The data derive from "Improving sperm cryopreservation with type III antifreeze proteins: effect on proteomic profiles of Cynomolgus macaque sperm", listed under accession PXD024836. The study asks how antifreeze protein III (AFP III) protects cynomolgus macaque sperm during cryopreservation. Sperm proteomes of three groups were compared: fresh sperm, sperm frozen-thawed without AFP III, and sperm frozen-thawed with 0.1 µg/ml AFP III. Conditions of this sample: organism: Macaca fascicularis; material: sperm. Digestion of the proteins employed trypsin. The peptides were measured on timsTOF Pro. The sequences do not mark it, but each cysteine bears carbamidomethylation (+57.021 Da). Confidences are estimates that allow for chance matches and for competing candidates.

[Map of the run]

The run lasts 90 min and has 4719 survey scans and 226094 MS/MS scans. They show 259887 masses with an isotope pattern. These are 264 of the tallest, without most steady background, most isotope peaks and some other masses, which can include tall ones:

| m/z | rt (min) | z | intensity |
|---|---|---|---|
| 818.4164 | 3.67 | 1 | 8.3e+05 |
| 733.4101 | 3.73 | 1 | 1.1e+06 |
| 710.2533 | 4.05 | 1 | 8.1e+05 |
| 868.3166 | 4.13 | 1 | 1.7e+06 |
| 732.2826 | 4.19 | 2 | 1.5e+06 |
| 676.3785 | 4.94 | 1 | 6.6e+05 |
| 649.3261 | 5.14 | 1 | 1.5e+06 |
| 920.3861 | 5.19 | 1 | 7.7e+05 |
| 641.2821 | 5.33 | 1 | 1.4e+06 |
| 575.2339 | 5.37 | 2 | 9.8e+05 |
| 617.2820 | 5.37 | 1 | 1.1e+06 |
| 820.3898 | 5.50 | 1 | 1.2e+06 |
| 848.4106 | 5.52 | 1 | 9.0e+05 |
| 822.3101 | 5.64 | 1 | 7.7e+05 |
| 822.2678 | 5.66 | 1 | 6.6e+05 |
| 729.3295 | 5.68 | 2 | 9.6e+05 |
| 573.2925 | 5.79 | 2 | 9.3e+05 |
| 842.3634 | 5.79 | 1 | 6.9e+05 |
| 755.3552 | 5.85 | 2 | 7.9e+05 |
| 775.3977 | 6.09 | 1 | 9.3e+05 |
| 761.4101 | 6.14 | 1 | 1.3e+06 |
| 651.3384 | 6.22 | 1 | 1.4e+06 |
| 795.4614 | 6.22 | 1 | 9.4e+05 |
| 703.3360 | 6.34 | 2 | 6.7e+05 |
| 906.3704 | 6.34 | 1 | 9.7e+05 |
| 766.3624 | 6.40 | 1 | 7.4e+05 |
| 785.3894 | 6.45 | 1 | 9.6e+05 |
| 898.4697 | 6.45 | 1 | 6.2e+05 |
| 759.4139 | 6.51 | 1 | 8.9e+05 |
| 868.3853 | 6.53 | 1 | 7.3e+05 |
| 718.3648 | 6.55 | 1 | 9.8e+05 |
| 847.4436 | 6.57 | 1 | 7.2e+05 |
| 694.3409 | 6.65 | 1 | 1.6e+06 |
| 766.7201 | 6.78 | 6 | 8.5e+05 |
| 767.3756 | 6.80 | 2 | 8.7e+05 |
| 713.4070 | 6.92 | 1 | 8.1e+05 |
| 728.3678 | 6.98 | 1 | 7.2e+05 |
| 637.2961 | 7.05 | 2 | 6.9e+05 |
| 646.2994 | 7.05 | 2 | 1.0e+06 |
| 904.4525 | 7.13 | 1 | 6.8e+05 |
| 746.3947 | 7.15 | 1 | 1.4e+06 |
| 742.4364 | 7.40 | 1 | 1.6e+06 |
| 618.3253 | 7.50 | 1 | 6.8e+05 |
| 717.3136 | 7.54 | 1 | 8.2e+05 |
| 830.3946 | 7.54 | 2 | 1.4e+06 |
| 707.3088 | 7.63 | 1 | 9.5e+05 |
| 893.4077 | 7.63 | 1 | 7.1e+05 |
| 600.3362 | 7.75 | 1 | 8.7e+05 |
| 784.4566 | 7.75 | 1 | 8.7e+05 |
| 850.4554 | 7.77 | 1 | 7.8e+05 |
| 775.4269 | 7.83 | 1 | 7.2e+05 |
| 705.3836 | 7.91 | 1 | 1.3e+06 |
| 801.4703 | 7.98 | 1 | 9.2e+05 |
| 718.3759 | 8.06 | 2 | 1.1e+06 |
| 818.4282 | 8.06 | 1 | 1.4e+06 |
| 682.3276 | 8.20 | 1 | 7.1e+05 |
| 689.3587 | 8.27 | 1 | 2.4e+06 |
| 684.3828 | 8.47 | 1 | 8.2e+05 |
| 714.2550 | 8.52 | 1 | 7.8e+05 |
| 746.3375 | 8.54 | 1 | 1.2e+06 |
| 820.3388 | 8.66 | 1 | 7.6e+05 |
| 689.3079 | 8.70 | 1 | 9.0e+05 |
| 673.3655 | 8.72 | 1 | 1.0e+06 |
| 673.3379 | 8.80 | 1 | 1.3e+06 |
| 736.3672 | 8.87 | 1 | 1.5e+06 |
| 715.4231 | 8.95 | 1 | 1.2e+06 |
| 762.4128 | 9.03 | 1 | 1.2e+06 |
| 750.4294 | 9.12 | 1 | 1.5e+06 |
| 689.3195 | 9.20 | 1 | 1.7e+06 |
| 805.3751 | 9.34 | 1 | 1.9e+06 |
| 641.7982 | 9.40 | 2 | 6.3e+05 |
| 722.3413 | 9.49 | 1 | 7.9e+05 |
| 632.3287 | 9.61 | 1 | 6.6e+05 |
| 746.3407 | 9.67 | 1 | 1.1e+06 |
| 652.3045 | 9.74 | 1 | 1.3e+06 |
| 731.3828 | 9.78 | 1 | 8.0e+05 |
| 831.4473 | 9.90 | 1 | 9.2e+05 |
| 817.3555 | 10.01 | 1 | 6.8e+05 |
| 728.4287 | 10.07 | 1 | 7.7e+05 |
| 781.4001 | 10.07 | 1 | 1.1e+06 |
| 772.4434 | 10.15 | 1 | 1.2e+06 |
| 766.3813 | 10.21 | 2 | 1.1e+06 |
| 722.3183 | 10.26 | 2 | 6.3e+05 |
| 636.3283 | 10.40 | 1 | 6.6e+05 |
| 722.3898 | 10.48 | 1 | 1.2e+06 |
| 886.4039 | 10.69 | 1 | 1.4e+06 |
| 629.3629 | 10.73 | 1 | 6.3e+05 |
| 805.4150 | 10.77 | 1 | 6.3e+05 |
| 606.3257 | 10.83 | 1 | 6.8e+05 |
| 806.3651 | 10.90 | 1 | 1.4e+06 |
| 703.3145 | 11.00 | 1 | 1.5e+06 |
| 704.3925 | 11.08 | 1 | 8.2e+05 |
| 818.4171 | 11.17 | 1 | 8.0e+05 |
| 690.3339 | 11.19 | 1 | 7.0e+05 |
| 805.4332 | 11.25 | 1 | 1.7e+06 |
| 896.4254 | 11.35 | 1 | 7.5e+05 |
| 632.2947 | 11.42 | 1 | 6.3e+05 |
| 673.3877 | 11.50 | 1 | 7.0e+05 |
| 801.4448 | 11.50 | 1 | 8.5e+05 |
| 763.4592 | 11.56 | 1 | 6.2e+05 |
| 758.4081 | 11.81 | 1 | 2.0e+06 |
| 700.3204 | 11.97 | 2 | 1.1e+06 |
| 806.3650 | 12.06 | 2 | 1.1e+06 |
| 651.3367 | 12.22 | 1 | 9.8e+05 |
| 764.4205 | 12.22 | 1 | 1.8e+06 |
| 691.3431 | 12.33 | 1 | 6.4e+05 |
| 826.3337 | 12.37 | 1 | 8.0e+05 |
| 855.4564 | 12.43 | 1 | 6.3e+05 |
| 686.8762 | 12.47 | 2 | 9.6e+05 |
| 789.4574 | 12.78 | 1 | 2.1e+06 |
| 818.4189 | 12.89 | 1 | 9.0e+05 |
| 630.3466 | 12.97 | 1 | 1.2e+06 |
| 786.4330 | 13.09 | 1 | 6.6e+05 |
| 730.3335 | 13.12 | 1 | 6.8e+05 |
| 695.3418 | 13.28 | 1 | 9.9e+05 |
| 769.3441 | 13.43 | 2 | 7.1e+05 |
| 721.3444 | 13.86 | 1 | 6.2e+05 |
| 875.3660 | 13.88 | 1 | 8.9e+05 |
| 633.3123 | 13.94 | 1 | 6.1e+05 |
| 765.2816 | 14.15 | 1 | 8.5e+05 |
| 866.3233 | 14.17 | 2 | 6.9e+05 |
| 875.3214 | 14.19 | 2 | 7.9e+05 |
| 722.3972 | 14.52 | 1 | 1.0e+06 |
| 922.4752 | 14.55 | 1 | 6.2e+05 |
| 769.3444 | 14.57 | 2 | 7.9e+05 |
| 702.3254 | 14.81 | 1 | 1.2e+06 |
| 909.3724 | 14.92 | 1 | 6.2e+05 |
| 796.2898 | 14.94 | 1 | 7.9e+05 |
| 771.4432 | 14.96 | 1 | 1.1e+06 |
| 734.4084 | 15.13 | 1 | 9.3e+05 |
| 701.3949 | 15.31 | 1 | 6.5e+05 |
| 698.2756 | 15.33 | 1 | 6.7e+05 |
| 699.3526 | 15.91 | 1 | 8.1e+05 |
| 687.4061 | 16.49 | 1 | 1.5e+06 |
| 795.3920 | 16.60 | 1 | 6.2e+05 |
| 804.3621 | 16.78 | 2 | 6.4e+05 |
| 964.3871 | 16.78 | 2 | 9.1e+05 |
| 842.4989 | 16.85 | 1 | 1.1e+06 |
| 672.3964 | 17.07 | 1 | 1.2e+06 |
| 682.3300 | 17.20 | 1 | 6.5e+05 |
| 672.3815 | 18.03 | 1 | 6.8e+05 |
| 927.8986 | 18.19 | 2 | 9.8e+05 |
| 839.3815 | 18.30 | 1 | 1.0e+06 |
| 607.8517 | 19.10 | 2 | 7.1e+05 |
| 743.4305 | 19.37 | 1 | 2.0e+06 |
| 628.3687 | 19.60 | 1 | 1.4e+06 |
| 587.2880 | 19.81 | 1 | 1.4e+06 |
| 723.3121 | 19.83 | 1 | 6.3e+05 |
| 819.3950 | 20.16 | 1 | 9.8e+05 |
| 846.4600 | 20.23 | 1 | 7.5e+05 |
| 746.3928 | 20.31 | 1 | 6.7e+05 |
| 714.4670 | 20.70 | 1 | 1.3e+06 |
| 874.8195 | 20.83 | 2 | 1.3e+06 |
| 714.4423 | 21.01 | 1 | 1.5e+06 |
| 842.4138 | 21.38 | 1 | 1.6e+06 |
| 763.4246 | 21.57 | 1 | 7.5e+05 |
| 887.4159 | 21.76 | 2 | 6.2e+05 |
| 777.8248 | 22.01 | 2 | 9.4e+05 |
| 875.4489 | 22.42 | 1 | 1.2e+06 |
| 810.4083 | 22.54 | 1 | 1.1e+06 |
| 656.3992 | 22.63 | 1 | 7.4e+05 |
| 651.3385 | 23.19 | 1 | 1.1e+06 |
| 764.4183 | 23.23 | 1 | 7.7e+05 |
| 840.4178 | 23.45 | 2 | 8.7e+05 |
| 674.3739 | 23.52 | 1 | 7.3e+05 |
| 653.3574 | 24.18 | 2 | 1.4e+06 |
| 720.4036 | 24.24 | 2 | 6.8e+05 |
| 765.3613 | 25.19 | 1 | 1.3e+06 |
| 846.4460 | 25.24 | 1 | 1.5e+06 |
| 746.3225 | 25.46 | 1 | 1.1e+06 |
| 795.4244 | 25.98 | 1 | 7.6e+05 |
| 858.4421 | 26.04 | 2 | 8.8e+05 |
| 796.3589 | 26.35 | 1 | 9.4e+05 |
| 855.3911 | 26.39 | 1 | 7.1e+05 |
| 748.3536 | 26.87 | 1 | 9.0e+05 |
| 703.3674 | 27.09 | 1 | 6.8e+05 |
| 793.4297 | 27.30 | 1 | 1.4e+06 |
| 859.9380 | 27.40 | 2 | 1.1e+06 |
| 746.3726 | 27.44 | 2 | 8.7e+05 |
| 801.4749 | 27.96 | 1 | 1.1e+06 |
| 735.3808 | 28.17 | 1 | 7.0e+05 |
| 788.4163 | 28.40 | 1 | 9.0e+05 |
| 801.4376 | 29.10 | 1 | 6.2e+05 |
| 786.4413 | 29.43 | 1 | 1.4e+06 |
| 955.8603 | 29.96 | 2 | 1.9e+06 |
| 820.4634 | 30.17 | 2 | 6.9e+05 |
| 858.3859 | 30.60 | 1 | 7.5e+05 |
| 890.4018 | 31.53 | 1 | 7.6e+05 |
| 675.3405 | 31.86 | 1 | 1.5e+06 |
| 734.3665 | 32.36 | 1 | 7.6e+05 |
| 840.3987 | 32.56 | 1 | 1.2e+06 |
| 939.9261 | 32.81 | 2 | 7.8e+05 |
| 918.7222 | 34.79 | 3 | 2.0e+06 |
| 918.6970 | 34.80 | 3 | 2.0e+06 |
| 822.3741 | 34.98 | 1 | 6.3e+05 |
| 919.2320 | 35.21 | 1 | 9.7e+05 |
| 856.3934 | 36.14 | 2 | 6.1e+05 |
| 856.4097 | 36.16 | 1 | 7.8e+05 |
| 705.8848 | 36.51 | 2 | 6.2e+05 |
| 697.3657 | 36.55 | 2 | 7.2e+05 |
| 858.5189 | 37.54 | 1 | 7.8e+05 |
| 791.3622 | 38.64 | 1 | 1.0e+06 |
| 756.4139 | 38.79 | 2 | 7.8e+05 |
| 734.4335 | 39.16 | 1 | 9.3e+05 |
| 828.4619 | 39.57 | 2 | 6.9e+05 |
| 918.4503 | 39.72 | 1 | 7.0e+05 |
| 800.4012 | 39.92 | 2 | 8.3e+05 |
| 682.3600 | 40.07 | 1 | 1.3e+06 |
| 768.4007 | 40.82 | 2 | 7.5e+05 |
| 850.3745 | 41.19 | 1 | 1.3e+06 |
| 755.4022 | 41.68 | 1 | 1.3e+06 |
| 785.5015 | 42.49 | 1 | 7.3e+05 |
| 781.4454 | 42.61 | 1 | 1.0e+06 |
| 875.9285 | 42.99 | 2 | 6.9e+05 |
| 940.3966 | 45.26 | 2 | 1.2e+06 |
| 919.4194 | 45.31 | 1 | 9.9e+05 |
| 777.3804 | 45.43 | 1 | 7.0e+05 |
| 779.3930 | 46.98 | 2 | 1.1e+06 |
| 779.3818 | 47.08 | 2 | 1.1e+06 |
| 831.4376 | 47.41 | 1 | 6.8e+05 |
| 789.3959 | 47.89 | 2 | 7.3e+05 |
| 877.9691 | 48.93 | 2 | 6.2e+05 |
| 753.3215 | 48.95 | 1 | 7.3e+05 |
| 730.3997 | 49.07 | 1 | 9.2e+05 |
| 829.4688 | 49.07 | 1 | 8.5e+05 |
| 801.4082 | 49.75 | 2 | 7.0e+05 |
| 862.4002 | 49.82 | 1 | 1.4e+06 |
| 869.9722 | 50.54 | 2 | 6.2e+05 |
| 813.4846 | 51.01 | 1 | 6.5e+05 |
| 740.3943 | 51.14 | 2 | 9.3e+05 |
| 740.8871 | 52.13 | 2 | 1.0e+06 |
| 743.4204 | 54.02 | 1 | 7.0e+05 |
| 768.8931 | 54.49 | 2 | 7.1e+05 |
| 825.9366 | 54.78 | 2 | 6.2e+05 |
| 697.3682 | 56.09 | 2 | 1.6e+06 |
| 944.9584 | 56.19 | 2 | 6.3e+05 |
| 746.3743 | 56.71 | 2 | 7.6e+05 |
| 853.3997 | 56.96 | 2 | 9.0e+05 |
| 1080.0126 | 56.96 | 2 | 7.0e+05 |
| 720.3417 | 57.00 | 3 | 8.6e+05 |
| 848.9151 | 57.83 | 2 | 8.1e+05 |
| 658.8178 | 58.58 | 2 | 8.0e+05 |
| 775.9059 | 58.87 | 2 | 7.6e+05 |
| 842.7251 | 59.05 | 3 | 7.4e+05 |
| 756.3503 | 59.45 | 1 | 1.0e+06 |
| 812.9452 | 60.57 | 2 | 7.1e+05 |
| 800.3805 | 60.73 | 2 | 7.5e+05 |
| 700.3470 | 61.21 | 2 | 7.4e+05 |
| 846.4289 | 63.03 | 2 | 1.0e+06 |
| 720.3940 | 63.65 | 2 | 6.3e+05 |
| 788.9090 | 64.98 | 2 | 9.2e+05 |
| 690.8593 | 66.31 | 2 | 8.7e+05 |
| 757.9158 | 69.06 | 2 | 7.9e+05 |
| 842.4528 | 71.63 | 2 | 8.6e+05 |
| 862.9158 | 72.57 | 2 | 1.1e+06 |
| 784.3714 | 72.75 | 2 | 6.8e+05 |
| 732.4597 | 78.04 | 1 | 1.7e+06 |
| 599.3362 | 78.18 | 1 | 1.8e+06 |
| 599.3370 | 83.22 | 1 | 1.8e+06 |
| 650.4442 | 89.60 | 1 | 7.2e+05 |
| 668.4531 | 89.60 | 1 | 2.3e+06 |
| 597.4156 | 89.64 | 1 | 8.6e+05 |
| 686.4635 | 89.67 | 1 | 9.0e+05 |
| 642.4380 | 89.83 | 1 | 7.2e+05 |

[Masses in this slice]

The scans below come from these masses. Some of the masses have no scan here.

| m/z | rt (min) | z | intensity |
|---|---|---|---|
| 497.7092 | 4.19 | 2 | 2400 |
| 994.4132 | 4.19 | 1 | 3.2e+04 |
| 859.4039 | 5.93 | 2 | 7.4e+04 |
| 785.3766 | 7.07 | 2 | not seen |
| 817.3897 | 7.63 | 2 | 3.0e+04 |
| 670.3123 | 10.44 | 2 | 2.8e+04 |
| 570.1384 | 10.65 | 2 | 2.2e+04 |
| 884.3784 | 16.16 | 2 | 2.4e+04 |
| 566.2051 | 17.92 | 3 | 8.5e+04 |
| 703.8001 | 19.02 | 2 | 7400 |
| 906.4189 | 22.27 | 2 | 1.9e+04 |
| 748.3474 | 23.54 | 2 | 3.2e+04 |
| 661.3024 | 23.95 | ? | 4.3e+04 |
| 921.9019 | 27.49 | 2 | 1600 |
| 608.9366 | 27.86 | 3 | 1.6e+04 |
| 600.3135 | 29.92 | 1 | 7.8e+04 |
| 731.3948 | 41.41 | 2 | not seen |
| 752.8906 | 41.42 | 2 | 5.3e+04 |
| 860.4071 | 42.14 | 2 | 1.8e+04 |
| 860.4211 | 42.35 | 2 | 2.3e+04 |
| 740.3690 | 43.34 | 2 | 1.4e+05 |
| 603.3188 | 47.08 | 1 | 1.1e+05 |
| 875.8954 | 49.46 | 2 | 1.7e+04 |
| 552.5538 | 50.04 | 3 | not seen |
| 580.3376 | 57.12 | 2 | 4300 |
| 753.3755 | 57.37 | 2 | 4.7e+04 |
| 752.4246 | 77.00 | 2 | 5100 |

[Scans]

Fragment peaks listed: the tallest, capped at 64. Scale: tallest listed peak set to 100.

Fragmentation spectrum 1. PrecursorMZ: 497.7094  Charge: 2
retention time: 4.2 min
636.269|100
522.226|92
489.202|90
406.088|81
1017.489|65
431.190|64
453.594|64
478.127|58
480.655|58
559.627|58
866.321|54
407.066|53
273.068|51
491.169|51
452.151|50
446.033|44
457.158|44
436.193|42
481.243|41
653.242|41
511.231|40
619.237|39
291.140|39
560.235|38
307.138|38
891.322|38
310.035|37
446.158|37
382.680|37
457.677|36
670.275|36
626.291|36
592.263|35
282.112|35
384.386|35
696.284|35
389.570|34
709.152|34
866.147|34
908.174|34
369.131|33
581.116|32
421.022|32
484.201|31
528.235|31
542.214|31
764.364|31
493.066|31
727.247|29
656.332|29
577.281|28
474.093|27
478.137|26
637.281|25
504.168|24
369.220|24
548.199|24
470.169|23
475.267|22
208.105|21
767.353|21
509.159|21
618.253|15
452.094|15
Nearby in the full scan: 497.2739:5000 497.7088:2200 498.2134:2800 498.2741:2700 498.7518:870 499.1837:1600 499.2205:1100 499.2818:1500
Shortlist:
#1 DDKNSQCK (confident)
Explained peaks:
- 636.269: y_5
- 522.226: y_4
- 489.202: parent-NH3 2+
- 431.190: y_7-H2O 2+
- 619.237: y_5-NH3
- 560.235: b_5
- 307.138: y_2
- 382.680: y_6 2+
- 670.275: b_6-H2O
- 542.214: b_5-H2O
- 764.364: y_6
- 618.253: y_5-H2O

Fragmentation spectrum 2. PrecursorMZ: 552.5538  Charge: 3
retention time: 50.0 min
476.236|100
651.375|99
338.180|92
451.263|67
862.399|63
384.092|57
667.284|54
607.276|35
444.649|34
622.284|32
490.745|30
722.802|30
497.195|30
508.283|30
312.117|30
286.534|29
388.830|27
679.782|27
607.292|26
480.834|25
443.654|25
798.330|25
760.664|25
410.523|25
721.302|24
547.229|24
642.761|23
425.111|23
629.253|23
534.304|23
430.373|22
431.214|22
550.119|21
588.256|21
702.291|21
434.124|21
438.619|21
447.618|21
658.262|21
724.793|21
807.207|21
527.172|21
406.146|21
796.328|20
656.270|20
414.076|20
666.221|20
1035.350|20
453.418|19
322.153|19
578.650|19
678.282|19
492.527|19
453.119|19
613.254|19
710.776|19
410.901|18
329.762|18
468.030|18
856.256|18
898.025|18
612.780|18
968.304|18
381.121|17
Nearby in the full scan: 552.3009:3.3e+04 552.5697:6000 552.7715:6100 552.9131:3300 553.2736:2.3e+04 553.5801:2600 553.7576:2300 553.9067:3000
Shortlist: no confident match

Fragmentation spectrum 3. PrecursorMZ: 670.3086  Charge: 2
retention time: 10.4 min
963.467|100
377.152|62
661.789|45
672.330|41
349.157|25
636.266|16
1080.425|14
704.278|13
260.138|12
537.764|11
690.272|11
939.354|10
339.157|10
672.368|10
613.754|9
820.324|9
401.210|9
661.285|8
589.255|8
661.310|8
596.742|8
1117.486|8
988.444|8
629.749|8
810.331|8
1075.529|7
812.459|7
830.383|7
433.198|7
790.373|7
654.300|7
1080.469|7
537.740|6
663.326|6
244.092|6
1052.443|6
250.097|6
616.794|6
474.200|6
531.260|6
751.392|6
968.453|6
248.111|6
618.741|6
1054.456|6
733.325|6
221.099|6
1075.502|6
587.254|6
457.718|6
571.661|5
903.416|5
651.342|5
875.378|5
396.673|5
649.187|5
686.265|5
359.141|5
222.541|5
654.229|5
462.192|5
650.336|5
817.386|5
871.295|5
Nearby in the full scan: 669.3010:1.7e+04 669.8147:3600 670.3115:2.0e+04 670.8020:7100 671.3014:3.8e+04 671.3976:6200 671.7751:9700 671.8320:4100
Shortlist:
#1 [Gln->pyro-Glu]-QHQPDTFQDLK (probable)
Explained peaks:
- 963.467: y_8
- 377.152: b_3
- 661.789: parent-NH3 2+
- 349.157: a_3
- 1080.425: b_9
- 704.278: internal PDTFQD
- 690.272: b_6
- 820.324: b_7-NH3
- 589.255: internal PDTFQ
- 661.310: parent-H2O 2+
- 474.200: b_4
- 751.392: y_6
- 221.099: a_2
- 359.141: b_3-H2O
- 650.336: y_5

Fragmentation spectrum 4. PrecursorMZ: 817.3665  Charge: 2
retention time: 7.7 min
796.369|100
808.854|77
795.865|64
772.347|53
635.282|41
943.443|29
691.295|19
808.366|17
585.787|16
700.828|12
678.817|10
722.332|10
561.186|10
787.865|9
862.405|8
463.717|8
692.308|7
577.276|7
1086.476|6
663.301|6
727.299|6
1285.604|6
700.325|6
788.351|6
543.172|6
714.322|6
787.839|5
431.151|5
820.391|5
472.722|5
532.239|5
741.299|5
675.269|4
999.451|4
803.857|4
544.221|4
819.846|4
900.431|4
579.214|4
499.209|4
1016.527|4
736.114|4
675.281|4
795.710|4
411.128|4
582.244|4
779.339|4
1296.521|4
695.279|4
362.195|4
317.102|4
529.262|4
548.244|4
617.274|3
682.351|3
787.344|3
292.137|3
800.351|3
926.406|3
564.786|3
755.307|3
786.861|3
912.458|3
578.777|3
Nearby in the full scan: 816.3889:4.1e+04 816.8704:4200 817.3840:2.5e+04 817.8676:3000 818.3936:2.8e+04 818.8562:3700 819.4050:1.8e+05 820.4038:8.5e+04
Shortlist:
#1 FSNDNIK[Carbamyl]HSQNMR (probable)
Explained peaks:
- 808.854: parent-NH3 2+
- 772.347: y_6
- 635.282: y_5
- 943.443: y_7
- 691.295: b_6
- 808.366: parent-H2O 2+
- 585.787: y_9 2+
- 561.186: b_5-NH3
- 862.405: b_7
- 463.717: y_7-NH3 2+
- 577.276: y_9-NH3 2+
- 1086.476: b_9
- 663.301: a_6
- 1285.604: y_10
- 700.325: y_11 2+
- 431.151: internal SNDN
- 999.451: b_8
- 617.274: y_5-H2O
- 926.406: y_7-NH3
- 755.307: y_6-NH3

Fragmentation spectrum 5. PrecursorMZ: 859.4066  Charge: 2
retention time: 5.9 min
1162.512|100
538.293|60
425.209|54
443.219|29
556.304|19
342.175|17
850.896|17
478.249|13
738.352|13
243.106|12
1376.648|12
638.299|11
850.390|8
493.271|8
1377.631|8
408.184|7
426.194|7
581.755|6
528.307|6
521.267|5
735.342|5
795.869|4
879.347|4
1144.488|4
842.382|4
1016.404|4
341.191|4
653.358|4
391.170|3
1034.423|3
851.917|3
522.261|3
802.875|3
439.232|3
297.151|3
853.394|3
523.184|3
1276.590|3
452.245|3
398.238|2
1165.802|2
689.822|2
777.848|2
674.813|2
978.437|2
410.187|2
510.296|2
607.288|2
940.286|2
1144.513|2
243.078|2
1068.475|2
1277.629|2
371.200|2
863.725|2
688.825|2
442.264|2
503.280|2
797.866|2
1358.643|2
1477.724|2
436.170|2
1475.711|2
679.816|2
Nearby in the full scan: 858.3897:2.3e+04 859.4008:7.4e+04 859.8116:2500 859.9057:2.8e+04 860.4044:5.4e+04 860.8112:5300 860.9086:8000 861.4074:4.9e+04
Shortlist:
#1 NQVTIPSQDQEHGHK (confident)
Explained peaks:
- 1162.512: y_10
- 538.293: b_5-H2O
- 425.209: b_4-H2O
- 443.219: b_4
- 556.304: b_5
- 342.175: b_3
- 850.896: parent-NH3 2+
- 478.249: y_4
- 738.352: y_13 2+
- 243.106: b_2
- 1376.648: y_12
- 638.299: y_11 2+
- 850.390: y_7
- 1377.631: b_12
- 426.194: b_4-NH3
- 581.755: y_10 2+
- 528.307: a_5
- 735.342: y_6
- 341.191: y_3
- 653.358: b_6
- 777.848: b_14-NH3 2+
- 978.437: y_8
- 607.288: y_5
- 1144.513: y_10-H2O
- 688.825: y_12 2+
- 442.264: internal QVTI
- 1358.643: y_12-H2O
- 1475.711: y_13
- 679.816: y_12-H2O 2+

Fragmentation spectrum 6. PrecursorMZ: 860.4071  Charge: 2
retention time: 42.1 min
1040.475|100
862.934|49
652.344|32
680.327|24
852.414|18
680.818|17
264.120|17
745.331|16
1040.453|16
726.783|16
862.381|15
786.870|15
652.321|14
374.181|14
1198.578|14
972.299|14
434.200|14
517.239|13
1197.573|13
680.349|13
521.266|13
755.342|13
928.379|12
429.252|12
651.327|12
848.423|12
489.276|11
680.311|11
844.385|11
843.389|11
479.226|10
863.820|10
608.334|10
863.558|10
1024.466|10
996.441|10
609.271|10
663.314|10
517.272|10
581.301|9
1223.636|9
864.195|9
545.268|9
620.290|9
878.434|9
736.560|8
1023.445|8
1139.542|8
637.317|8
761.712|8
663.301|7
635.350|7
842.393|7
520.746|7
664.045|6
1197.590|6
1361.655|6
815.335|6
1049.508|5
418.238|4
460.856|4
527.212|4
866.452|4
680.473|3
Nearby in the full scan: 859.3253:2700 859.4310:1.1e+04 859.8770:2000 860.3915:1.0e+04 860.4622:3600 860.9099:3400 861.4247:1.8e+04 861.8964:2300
Shortlist:
#1 FNVYGVPTPHFNDGR (probable)
Explained peaks:
- 1040.475: y_9
- 652.344: a_6
- 680.327: y_12 2+
- 745.331: y_6
- 786.870: y_14 2+
- 434.200: internal NVYG
- 680.349: b_6
- 663.314: b_6-NH3
- 878.434: b_8
- 1023.445: y_9-NH3
- 1139.542: y_10
- 842.393: y_7
- 520.746: y_9 2+

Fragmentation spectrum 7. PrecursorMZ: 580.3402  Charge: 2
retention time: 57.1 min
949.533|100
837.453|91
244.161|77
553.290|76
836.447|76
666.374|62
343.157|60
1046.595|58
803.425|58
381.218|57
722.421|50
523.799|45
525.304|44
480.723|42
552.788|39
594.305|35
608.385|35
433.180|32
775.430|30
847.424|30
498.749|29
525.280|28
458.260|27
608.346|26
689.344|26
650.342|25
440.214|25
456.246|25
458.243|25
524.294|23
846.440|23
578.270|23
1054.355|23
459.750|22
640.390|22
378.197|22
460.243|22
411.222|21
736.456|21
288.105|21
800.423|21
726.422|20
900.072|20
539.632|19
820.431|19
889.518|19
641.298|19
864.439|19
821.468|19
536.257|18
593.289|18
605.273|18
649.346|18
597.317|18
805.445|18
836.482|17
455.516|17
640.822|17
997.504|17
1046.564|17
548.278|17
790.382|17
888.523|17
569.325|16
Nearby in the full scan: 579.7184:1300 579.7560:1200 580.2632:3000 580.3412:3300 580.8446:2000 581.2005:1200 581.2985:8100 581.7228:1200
Shortlist:
#1 IPINDIIHPK (confident)
Explained peaks:
- 949.533: y_8
- 244.161: y_2
- 553.290: b_5
- 836.447: y_7
- 666.374: b_6
- 343.157: internal IND
- 1046.595: y_9
- 381.218: y_3
- 722.421: y_6
- 523.799: y_9 2+
- 536.257: b_5-NH3
- 649.346: b_6-NH3

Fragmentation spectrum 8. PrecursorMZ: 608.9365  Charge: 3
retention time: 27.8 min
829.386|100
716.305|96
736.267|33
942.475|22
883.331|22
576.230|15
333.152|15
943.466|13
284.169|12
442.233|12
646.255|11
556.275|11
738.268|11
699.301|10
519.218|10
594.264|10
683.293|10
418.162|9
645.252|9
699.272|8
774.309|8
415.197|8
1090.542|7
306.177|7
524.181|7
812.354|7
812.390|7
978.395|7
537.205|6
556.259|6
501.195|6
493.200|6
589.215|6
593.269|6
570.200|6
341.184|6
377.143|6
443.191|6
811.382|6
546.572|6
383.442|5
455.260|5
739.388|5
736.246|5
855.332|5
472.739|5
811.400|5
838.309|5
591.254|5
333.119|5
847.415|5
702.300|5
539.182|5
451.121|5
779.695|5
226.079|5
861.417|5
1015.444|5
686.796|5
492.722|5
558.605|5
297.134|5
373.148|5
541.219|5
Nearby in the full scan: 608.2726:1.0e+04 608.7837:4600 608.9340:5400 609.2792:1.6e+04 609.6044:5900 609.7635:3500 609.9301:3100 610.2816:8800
Shortlist:
#1 NT[Dehydrated]YGTGCFLLCNTGHK (possible)
#2 NTYGT[Dehydrated]GCFLLCNTGHK (unlikely)
Explained peaks for the first candidate:
- 829.386: y_7
- 716.305: y_6
- 736.267: b_7
- 942.475: y_8
- 883.331: b_8
- 576.230: b_6
- 333.152: a_3
- 284.169: y_2
- 442.233: y_4
- 556.275: y_5
- 519.218: b_5
- 418.162: b_4
- 699.272: y_6-NH3
- 415.197: y_7 2+
- 812.354: y_7-NH3
- 978.395: b_9-H2O
- 501.195: b_5-H2O
- 341.184: y_3
- 811.382: y_7-H2O
- 855.332: a_8

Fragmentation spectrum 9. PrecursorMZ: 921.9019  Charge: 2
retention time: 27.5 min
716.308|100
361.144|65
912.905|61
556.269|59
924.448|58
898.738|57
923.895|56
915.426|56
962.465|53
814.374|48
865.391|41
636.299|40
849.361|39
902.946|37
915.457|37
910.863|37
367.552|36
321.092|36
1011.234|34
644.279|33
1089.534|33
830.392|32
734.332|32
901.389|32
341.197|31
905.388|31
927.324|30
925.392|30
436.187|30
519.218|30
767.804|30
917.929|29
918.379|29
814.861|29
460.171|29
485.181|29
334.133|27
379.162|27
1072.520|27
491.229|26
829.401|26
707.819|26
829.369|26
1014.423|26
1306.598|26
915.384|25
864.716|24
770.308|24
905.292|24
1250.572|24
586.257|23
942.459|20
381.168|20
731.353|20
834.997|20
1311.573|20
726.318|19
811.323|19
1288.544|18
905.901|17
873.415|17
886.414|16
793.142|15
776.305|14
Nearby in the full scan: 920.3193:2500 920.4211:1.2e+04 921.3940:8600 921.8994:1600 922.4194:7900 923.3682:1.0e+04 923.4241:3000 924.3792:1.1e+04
Shortlist:
#1 NTYGTGCFLLCNTGHK (confident)
Explained peaks:
- 716.308: y_6
- 361.144: b_3-H2O
- 912.905: parent-H2O 2+
- 814.374: y_14 2+
- 1089.534: y_9
- 341.197: y_3
- 436.187: b_4
- 519.218: b_5-H2O
- 379.162: b_3
- 1072.520: y_9-NH3
- 829.401: y_7
- 1014.423: b_9
- 1306.598: y_11

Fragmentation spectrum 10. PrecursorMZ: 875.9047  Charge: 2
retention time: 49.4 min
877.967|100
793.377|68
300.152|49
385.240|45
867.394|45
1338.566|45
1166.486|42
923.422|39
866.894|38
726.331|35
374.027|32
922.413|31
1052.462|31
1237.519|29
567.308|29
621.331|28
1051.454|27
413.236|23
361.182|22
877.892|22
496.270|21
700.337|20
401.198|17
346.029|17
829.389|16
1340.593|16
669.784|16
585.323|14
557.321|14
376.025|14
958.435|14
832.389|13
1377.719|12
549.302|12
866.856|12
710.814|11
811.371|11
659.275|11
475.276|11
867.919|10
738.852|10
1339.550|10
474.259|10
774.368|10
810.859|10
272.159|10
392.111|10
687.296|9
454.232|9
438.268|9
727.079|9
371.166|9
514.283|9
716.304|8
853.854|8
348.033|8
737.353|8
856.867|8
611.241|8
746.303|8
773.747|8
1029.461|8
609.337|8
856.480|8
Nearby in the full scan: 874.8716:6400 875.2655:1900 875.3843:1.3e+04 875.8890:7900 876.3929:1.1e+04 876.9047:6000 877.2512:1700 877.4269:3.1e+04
Shortlist:
#1 EGLITADEEGDFIDAR (confident)
Explained peaks:
- 793.377: y_7
- 300.152: b_3
- 385.240: a_4
- 867.394: parent-NH3 2+
- 1338.566: y_12
- 1166.486: y_10
- 866.894: parent-H2O 2+
- 726.331: y_13 2+
- 922.413: y_8
- 1052.462: y_9 isotope
- 1237.519: y_11
- 567.308: b_6-H2O
- 621.331: y_5
- 1051.454: y_9
- 413.236: b_4
- 361.182: y_3
- 496.270: b_5-H2O
- 700.337: b_7
- 401.198: internal ITAD
- 829.389: b_8
- 669.784: y_12 2+
- 585.323: b_6
- 557.321: a_6
- 958.435: b_9
- 811.371: b_8-H2O
- 474.259: y_4
- 774.368: y_14-NH3 2+
- 272.159: a_3
- 514.283: b_5

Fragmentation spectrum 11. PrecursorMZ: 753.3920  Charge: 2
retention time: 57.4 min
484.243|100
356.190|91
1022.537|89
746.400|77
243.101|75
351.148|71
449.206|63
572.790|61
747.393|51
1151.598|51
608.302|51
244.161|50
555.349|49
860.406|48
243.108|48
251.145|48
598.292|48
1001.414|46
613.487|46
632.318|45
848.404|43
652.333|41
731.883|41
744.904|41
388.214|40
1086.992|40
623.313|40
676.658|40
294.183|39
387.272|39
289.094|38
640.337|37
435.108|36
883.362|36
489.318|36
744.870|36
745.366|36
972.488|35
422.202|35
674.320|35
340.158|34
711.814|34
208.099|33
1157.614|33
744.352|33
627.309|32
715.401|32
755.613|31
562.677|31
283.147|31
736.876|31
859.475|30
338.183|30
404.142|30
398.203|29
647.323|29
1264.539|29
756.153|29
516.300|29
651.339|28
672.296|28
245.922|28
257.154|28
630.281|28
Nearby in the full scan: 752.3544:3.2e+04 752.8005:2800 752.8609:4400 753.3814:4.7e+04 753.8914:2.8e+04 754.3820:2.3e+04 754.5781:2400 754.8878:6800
Shortlist:
#1 NQLQYLEETLVR (confident)
Explained peaks:
- 484.243: b_4
- 356.190: b_3
- 1022.537: y_8
- 746.400: y_6
- 243.108: b_2
- 387.272: y_3
- 744.870: parent-NH3 2+
- 745.366: parent-NH3 2+ isotope
- 859.475: y_7
- 338.183: b_3-H2O
- 647.323: b_5
- 257.154: y_2-NH3
- 630.281: b_5-NH3

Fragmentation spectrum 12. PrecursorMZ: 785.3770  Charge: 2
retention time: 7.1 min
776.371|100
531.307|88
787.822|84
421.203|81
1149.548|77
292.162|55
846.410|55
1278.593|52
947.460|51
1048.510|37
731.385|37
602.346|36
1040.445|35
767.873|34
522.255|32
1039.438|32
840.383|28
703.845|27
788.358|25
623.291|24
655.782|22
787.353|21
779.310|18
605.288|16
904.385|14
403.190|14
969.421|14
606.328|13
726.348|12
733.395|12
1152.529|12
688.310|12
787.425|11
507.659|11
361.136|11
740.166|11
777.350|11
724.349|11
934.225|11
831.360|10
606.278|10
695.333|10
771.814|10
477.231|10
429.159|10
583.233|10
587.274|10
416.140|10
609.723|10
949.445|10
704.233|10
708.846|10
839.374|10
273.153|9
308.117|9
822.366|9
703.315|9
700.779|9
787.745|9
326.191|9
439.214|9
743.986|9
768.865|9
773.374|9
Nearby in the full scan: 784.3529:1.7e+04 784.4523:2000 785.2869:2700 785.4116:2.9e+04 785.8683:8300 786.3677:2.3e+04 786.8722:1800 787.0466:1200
Shortlist:
#1 YKETTTDEAPSSIK (confident)
Explained peaks:
- 776.371: parent-H2O 2+
- 531.307: y_5
- 421.203: b_3
- 1149.548: y_11
- 292.162: b_2
- 846.410: y_8
- 1278.593: y_12
- 947.460: y_9
- 1048.510: y_10
- 731.385: y_7
- 602.346: y_6
- 1040.445: b_9 isotope
- 522.255: b_4
- 1039.438: b_9
- 703.845: y_13 2+
- 623.291: b_5
- 655.782: b_12 2+
- 605.288: b_5-H2O
- 403.190: b_3-H2O
- 724.349: b_6
- 606.278: b_5-NH3
- 695.333: y_13-NH3 2+
- 839.374: b_7
- 703.315: b_13-H2O 2+

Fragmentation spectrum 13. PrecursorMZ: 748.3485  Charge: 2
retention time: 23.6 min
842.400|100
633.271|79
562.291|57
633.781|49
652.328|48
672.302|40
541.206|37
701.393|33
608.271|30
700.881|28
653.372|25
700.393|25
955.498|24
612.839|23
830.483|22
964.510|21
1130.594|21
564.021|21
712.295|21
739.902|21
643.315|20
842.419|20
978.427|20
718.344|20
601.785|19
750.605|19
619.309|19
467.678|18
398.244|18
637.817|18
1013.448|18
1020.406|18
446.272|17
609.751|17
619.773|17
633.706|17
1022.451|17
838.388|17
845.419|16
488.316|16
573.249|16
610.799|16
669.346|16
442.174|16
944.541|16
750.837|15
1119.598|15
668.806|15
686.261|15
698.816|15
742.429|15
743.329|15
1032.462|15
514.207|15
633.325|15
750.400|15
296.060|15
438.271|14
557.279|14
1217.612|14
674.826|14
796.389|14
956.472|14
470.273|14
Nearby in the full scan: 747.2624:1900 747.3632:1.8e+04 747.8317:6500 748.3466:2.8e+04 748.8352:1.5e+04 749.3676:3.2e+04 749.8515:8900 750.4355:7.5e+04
Shortlist:
#1 [Glu->pyro-Glu]-EM[Oxidation]NPALGIDCLHK (possible)
Explained peaks:
- 562.291: y_10 2+
- 672.302: y_5
- 541.206: b_5
- 955.498: y_8
- 842.419: y_7
- 619.309: y_11 2+
- 610.799: y_11-NH3 2+
- 557.279: y_4

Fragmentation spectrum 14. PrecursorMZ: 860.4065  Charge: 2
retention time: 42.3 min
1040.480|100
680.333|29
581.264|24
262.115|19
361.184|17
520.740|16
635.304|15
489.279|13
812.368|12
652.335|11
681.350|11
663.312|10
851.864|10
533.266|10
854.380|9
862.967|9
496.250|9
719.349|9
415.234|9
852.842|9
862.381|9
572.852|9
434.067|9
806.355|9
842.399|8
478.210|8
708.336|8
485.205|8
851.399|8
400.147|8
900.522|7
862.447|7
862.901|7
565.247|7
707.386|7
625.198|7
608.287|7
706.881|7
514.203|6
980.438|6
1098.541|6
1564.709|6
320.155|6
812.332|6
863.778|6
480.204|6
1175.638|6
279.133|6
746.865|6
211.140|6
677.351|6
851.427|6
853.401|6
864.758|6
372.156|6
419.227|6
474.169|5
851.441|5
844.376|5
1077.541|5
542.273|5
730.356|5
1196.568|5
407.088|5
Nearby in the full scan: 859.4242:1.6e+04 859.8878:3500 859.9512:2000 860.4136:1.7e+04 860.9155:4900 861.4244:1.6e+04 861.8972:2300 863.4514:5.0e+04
Same precursor as scan 6 and at about the same time. The peaks in common include that scan's b_6, y_9 and y_9 2+.
Shortlist:
#1 FNVYGVPTPHFNDGR (confident)
Explained peaks:
- 1040.480: y_9
- 680.333: b_6
- 581.264: b_5
- 262.115: b_2
- 361.184: b_3
- 520.740: y_9 2+
- 652.335: a_6
- 663.312: b_6-NH3
- 851.399: parent-H2O 2+
- 514.203: internal HFND
- 320.155: internal VYG
- 419.227: internal VYGV
- 1196.568: y_11

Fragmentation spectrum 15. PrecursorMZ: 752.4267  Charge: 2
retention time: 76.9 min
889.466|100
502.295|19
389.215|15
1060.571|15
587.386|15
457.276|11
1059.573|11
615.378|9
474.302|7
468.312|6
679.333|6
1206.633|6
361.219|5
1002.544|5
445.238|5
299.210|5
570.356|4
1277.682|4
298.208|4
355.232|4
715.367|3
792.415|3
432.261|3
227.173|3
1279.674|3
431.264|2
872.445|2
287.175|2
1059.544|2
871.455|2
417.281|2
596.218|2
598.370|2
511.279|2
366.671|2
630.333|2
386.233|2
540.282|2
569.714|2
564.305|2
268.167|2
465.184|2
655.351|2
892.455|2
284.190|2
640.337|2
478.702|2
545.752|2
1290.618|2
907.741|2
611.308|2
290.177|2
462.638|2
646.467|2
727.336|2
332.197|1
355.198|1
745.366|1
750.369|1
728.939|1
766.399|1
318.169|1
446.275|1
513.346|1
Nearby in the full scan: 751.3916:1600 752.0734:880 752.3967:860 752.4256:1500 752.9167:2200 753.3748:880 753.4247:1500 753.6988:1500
Shortlist:
#1 LLAFGIPLDNVGFK (confident)
Explained peaks:
- 889.466: y_8
- 502.295: b_5
- 389.215: internal LAFG
- 587.386: a_6
- 1059.573: y_10
- 615.378: b_6
- 474.302: a_5
- 679.333: y_6
- 1206.633: y_11
- 1002.544: y_9
- 445.238: y_8 2+
- 1277.682: y_12
- 298.208: b_3
- 792.415: y_7
- 227.173: b_2
- 872.445: y_8-NH3
- 871.455: y_8-H2O
- 630.333: y_12-H2O 2+
- 564.305: y_5

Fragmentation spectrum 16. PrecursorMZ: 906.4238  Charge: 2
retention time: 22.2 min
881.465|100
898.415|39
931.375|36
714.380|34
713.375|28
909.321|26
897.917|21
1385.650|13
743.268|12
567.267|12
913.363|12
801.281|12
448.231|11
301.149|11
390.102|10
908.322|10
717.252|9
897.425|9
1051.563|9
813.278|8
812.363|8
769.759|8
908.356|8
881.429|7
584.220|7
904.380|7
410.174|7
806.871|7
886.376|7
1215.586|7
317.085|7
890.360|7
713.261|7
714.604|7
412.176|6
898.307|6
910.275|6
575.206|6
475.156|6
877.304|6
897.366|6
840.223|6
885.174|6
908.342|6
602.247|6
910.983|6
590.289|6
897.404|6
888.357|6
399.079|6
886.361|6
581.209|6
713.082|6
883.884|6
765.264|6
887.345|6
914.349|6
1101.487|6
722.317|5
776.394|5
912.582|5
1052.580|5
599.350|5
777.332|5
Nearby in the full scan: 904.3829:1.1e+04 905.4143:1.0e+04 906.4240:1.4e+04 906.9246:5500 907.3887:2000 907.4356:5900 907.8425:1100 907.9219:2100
Shortlist:
#1 QATQGDCGIPAPPASDVK (probable)
Explained peaks:
- 881.465: y_9
- 898.415: parent-NH3 2+ isotope
- 931.375: b_9
- 713.375: y_7
- 897.917: parent-NH3 2+
- 743.268: b_7-H2O
- 567.267: internal PPASDV
- 913.363: b_9-H2O
- 801.281: b_8-NH3
- 448.231: y_4
- 301.149: b_3
- 390.102: internal GDCG
- 897.425: parent-H2O 2+
- 1051.563: y_11
- 584.220: b_6-NH3
- 806.871: y_16 2+
- 412.176: b_4-NH3
- 914.349: b_9-NH3

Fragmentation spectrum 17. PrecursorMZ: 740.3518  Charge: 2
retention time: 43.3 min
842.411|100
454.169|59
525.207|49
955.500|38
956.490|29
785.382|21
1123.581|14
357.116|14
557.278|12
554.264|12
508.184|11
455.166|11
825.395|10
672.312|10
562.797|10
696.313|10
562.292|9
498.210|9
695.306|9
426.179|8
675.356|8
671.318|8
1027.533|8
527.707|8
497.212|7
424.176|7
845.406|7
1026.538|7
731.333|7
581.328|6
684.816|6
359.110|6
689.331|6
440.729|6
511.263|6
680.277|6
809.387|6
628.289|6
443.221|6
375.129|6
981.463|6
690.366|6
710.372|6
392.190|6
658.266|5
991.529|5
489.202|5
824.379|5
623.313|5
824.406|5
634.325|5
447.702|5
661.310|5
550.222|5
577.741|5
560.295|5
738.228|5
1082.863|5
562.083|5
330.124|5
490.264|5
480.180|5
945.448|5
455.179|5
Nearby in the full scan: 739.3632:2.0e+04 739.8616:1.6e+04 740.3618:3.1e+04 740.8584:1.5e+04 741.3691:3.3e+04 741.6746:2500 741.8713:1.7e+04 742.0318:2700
Shortlist:
#1 [Glu->pyro-Glu]-EMNPALGIDCLHK (likely)
Explained peaks:
- 842.411: y_7
- 454.169: b_4
- 525.207: b_5
- 955.500: y_8
- 785.382: y_6
- 1123.581: y_10
- 357.116: b_3
- 557.278: y_4
- 508.184: b_5-NH3
- 825.395: y_7-NH3
- 672.312: y_5
- 562.797: y_10 2+ isotope
- 562.292: y_10 2+
- 695.306: b_7
- 1027.533: y_9 isotope
- 497.212: a_5
- 1026.538: y_9
- 731.333: parent-H2O 2+
- 824.406: y_7-H2O

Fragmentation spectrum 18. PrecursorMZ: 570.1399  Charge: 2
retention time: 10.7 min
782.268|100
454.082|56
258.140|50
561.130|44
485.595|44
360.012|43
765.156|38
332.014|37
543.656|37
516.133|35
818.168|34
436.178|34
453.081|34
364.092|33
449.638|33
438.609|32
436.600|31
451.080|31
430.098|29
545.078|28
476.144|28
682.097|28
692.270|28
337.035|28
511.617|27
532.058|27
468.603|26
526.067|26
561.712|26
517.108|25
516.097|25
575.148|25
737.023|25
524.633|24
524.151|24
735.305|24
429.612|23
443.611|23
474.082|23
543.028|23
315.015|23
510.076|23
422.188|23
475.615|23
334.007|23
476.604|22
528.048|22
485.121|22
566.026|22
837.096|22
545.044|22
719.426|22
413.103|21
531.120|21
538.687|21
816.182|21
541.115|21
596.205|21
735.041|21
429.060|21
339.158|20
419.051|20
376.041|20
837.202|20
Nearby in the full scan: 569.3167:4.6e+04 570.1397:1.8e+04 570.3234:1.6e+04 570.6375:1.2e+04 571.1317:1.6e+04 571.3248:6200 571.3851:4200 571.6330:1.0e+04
Shortlist: unassigned

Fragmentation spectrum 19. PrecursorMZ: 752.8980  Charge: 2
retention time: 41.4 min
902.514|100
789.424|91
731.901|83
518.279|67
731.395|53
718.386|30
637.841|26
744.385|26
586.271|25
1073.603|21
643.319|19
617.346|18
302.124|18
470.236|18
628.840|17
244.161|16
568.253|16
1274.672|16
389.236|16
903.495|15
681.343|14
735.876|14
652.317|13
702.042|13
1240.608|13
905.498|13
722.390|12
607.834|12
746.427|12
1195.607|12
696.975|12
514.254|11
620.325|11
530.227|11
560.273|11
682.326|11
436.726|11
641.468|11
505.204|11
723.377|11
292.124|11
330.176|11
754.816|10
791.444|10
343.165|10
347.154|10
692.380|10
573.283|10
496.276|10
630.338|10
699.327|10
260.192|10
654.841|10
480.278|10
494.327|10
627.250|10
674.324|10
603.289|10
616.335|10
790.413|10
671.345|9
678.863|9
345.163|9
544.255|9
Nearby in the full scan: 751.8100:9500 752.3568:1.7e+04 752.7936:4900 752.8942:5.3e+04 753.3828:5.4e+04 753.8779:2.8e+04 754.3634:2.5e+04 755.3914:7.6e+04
Shortlist:
#1 MVNSK[Carbamyl]LATVEELK (probable)
Explained peaks:
- 902.514: y_8
- 789.424: y_7
- 518.279: y_4
- 718.386: y_6
- 637.841: y_11 2+
- 744.385: parent-NH3 2+
- 586.271: b_5-NH3
- 1073.603: y_9
- 617.346: y_5
- 628.840: y_11-H2O 2+
- 1274.672: y_11
- 389.236: y_3
- 260.192: y_2
- 603.289: b_5
- 671.345: b_12-NH3 2+
- 678.863: y_12-NH3 2+
- 345.163: b_3

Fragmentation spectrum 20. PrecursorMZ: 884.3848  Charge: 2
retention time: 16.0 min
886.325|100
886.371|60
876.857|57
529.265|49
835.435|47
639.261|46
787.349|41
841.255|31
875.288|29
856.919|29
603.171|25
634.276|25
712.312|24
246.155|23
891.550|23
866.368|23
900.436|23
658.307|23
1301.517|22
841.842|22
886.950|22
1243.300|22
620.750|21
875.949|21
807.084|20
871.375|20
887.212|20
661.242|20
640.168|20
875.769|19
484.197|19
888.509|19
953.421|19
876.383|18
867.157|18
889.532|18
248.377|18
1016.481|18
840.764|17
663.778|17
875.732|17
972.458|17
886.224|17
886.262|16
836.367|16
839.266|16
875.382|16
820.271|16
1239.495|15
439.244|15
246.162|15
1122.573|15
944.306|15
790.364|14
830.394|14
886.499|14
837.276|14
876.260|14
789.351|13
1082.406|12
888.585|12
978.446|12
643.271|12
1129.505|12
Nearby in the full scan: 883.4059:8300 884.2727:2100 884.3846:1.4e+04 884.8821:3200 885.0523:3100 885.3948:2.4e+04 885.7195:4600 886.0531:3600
Shortlist:
#1 PMSWHDNLEEPADAR (probable)
Explained peaks:
- 529.265: y_5
- 639.261: b_5
- 787.349: y_7
- 246.155: y_2
- 900.436: y_8
- 658.307: y_6
- 484.197: b_4-H2O
- 875.382: parent-H2O 2+
- 1239.495: b_10
- 1129.505: y_10

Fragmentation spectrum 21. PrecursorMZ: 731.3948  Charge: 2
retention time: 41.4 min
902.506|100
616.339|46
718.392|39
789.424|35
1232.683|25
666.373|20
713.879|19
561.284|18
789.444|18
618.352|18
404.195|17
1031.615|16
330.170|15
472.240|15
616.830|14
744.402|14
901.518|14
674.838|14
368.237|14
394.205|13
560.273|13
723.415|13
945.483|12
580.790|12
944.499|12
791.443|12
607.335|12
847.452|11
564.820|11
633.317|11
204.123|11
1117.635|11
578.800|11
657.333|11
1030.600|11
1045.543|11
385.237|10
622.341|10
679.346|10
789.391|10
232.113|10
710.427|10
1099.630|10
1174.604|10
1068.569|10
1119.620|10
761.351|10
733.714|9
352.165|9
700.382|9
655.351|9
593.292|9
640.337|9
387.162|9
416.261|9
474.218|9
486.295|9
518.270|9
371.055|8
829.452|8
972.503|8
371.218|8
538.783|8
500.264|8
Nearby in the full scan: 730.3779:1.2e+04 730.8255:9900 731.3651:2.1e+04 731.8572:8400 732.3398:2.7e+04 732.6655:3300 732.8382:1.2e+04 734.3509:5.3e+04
Compared with scan 19, this peptide measures about 43.01 Da lighter. Shared peaks include scan 19's y_4, y_6 and y_8. Shifted by that mass, divided by the ion's charge: that scan's b_5 to 560.273, y_9 to 1030.600, y_11 2+ to 616.339.
Shortlist:
#1 MVNSKLATVEELK (confident)
Explained peaks:
- 902.506: y_8
- 616.339: y_11 2+
- 718.392: y_6
- 789.444: y_7
- 744.402: b_7
- 560.273: b_5
- 944.499: b_9
- 607.335: y_11-H2O 2+
- 1117.635: y_10
- 1030.600: y_9
- 1099.630: y_10-H2O
- 700.382: y_6-H2O
- 655.351: b_6-H2O
- 593.292: b_11-NH3 2+
- 518.270: y_4
- 371.218: y_3-H2O
- 500.264: y_4-H2O

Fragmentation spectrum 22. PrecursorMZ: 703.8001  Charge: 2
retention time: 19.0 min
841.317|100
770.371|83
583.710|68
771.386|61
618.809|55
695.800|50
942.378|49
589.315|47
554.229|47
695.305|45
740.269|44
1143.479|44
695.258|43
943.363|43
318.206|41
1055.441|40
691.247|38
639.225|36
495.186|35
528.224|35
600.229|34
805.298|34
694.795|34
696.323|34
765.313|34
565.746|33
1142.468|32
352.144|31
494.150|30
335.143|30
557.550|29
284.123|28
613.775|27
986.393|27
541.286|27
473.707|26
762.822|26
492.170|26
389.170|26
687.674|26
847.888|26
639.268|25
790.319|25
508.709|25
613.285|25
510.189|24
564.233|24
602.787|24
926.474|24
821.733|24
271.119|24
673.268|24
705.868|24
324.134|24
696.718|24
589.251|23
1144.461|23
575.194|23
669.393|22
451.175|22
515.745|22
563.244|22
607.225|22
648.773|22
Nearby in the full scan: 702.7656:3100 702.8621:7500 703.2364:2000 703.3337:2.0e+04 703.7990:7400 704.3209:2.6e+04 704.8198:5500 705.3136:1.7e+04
Shortlist:
#1 TYSLTTTCCSGR (probable)
Explained peaks:
- 841.317: y_7
- 740.269: y_6
- 1143.479: y_10 isotope
- 1055.441: y_9
- 639.225: y_5
- 528.224: y_9 2+
- 694.795: parent-H2O 2+
- 1142.468: y_10
- 352.144: b_3

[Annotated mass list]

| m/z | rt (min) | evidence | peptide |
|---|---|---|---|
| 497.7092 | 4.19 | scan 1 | DDKNSQCK |
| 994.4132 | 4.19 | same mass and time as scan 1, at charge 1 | DDKNSQCK |
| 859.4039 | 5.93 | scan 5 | NQVTIPSQDQEHGHK |
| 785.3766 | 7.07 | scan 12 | YKETTTDEAPSSIK |
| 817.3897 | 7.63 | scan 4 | FSNDNIK[Carbamyl]HSQNMR |
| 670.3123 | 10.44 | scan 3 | [Gln->pyro-Glu]-QHQPDTFQDLK |
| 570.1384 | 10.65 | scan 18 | no label |
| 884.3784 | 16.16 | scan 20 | PMSWHDNLEEPADAR |
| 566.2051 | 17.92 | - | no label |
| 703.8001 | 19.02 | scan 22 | TYSLTTTCCSGR |
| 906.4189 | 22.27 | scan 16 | QATQGDCGIPAPPASDVK |
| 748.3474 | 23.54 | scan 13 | [Glu->pyro-Glu]-EM[Oxidation]NPALGIDCLHK (only a guess) |
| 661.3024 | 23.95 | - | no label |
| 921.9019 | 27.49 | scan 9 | NTYGTGCFLLCNTGHK |
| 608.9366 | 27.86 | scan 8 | NT[Dehydrated]YGTGCFLLCNTGHK (site uncertain) |
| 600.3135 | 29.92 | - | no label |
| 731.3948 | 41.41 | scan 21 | MVNSKLATVEELK |
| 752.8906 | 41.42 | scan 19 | MVNSK[Carbamyl]LATVEELK |
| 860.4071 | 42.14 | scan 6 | FNVYGVPTPHFNDGR |
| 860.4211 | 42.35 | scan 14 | FNVYGVPTPHFNDGR |
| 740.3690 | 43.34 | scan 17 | [Glu->pyro-Glu]-EMNPALGIDCLHK (uncertain) |
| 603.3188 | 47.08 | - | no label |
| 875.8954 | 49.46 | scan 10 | EGLITADEEGDFIDAR |
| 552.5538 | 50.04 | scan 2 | no label |
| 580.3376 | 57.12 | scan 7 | IPINDIIHPK |
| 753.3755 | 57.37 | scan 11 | NQLQYLEETLVR |
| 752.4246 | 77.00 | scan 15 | LLAFGIPLDNVGFK |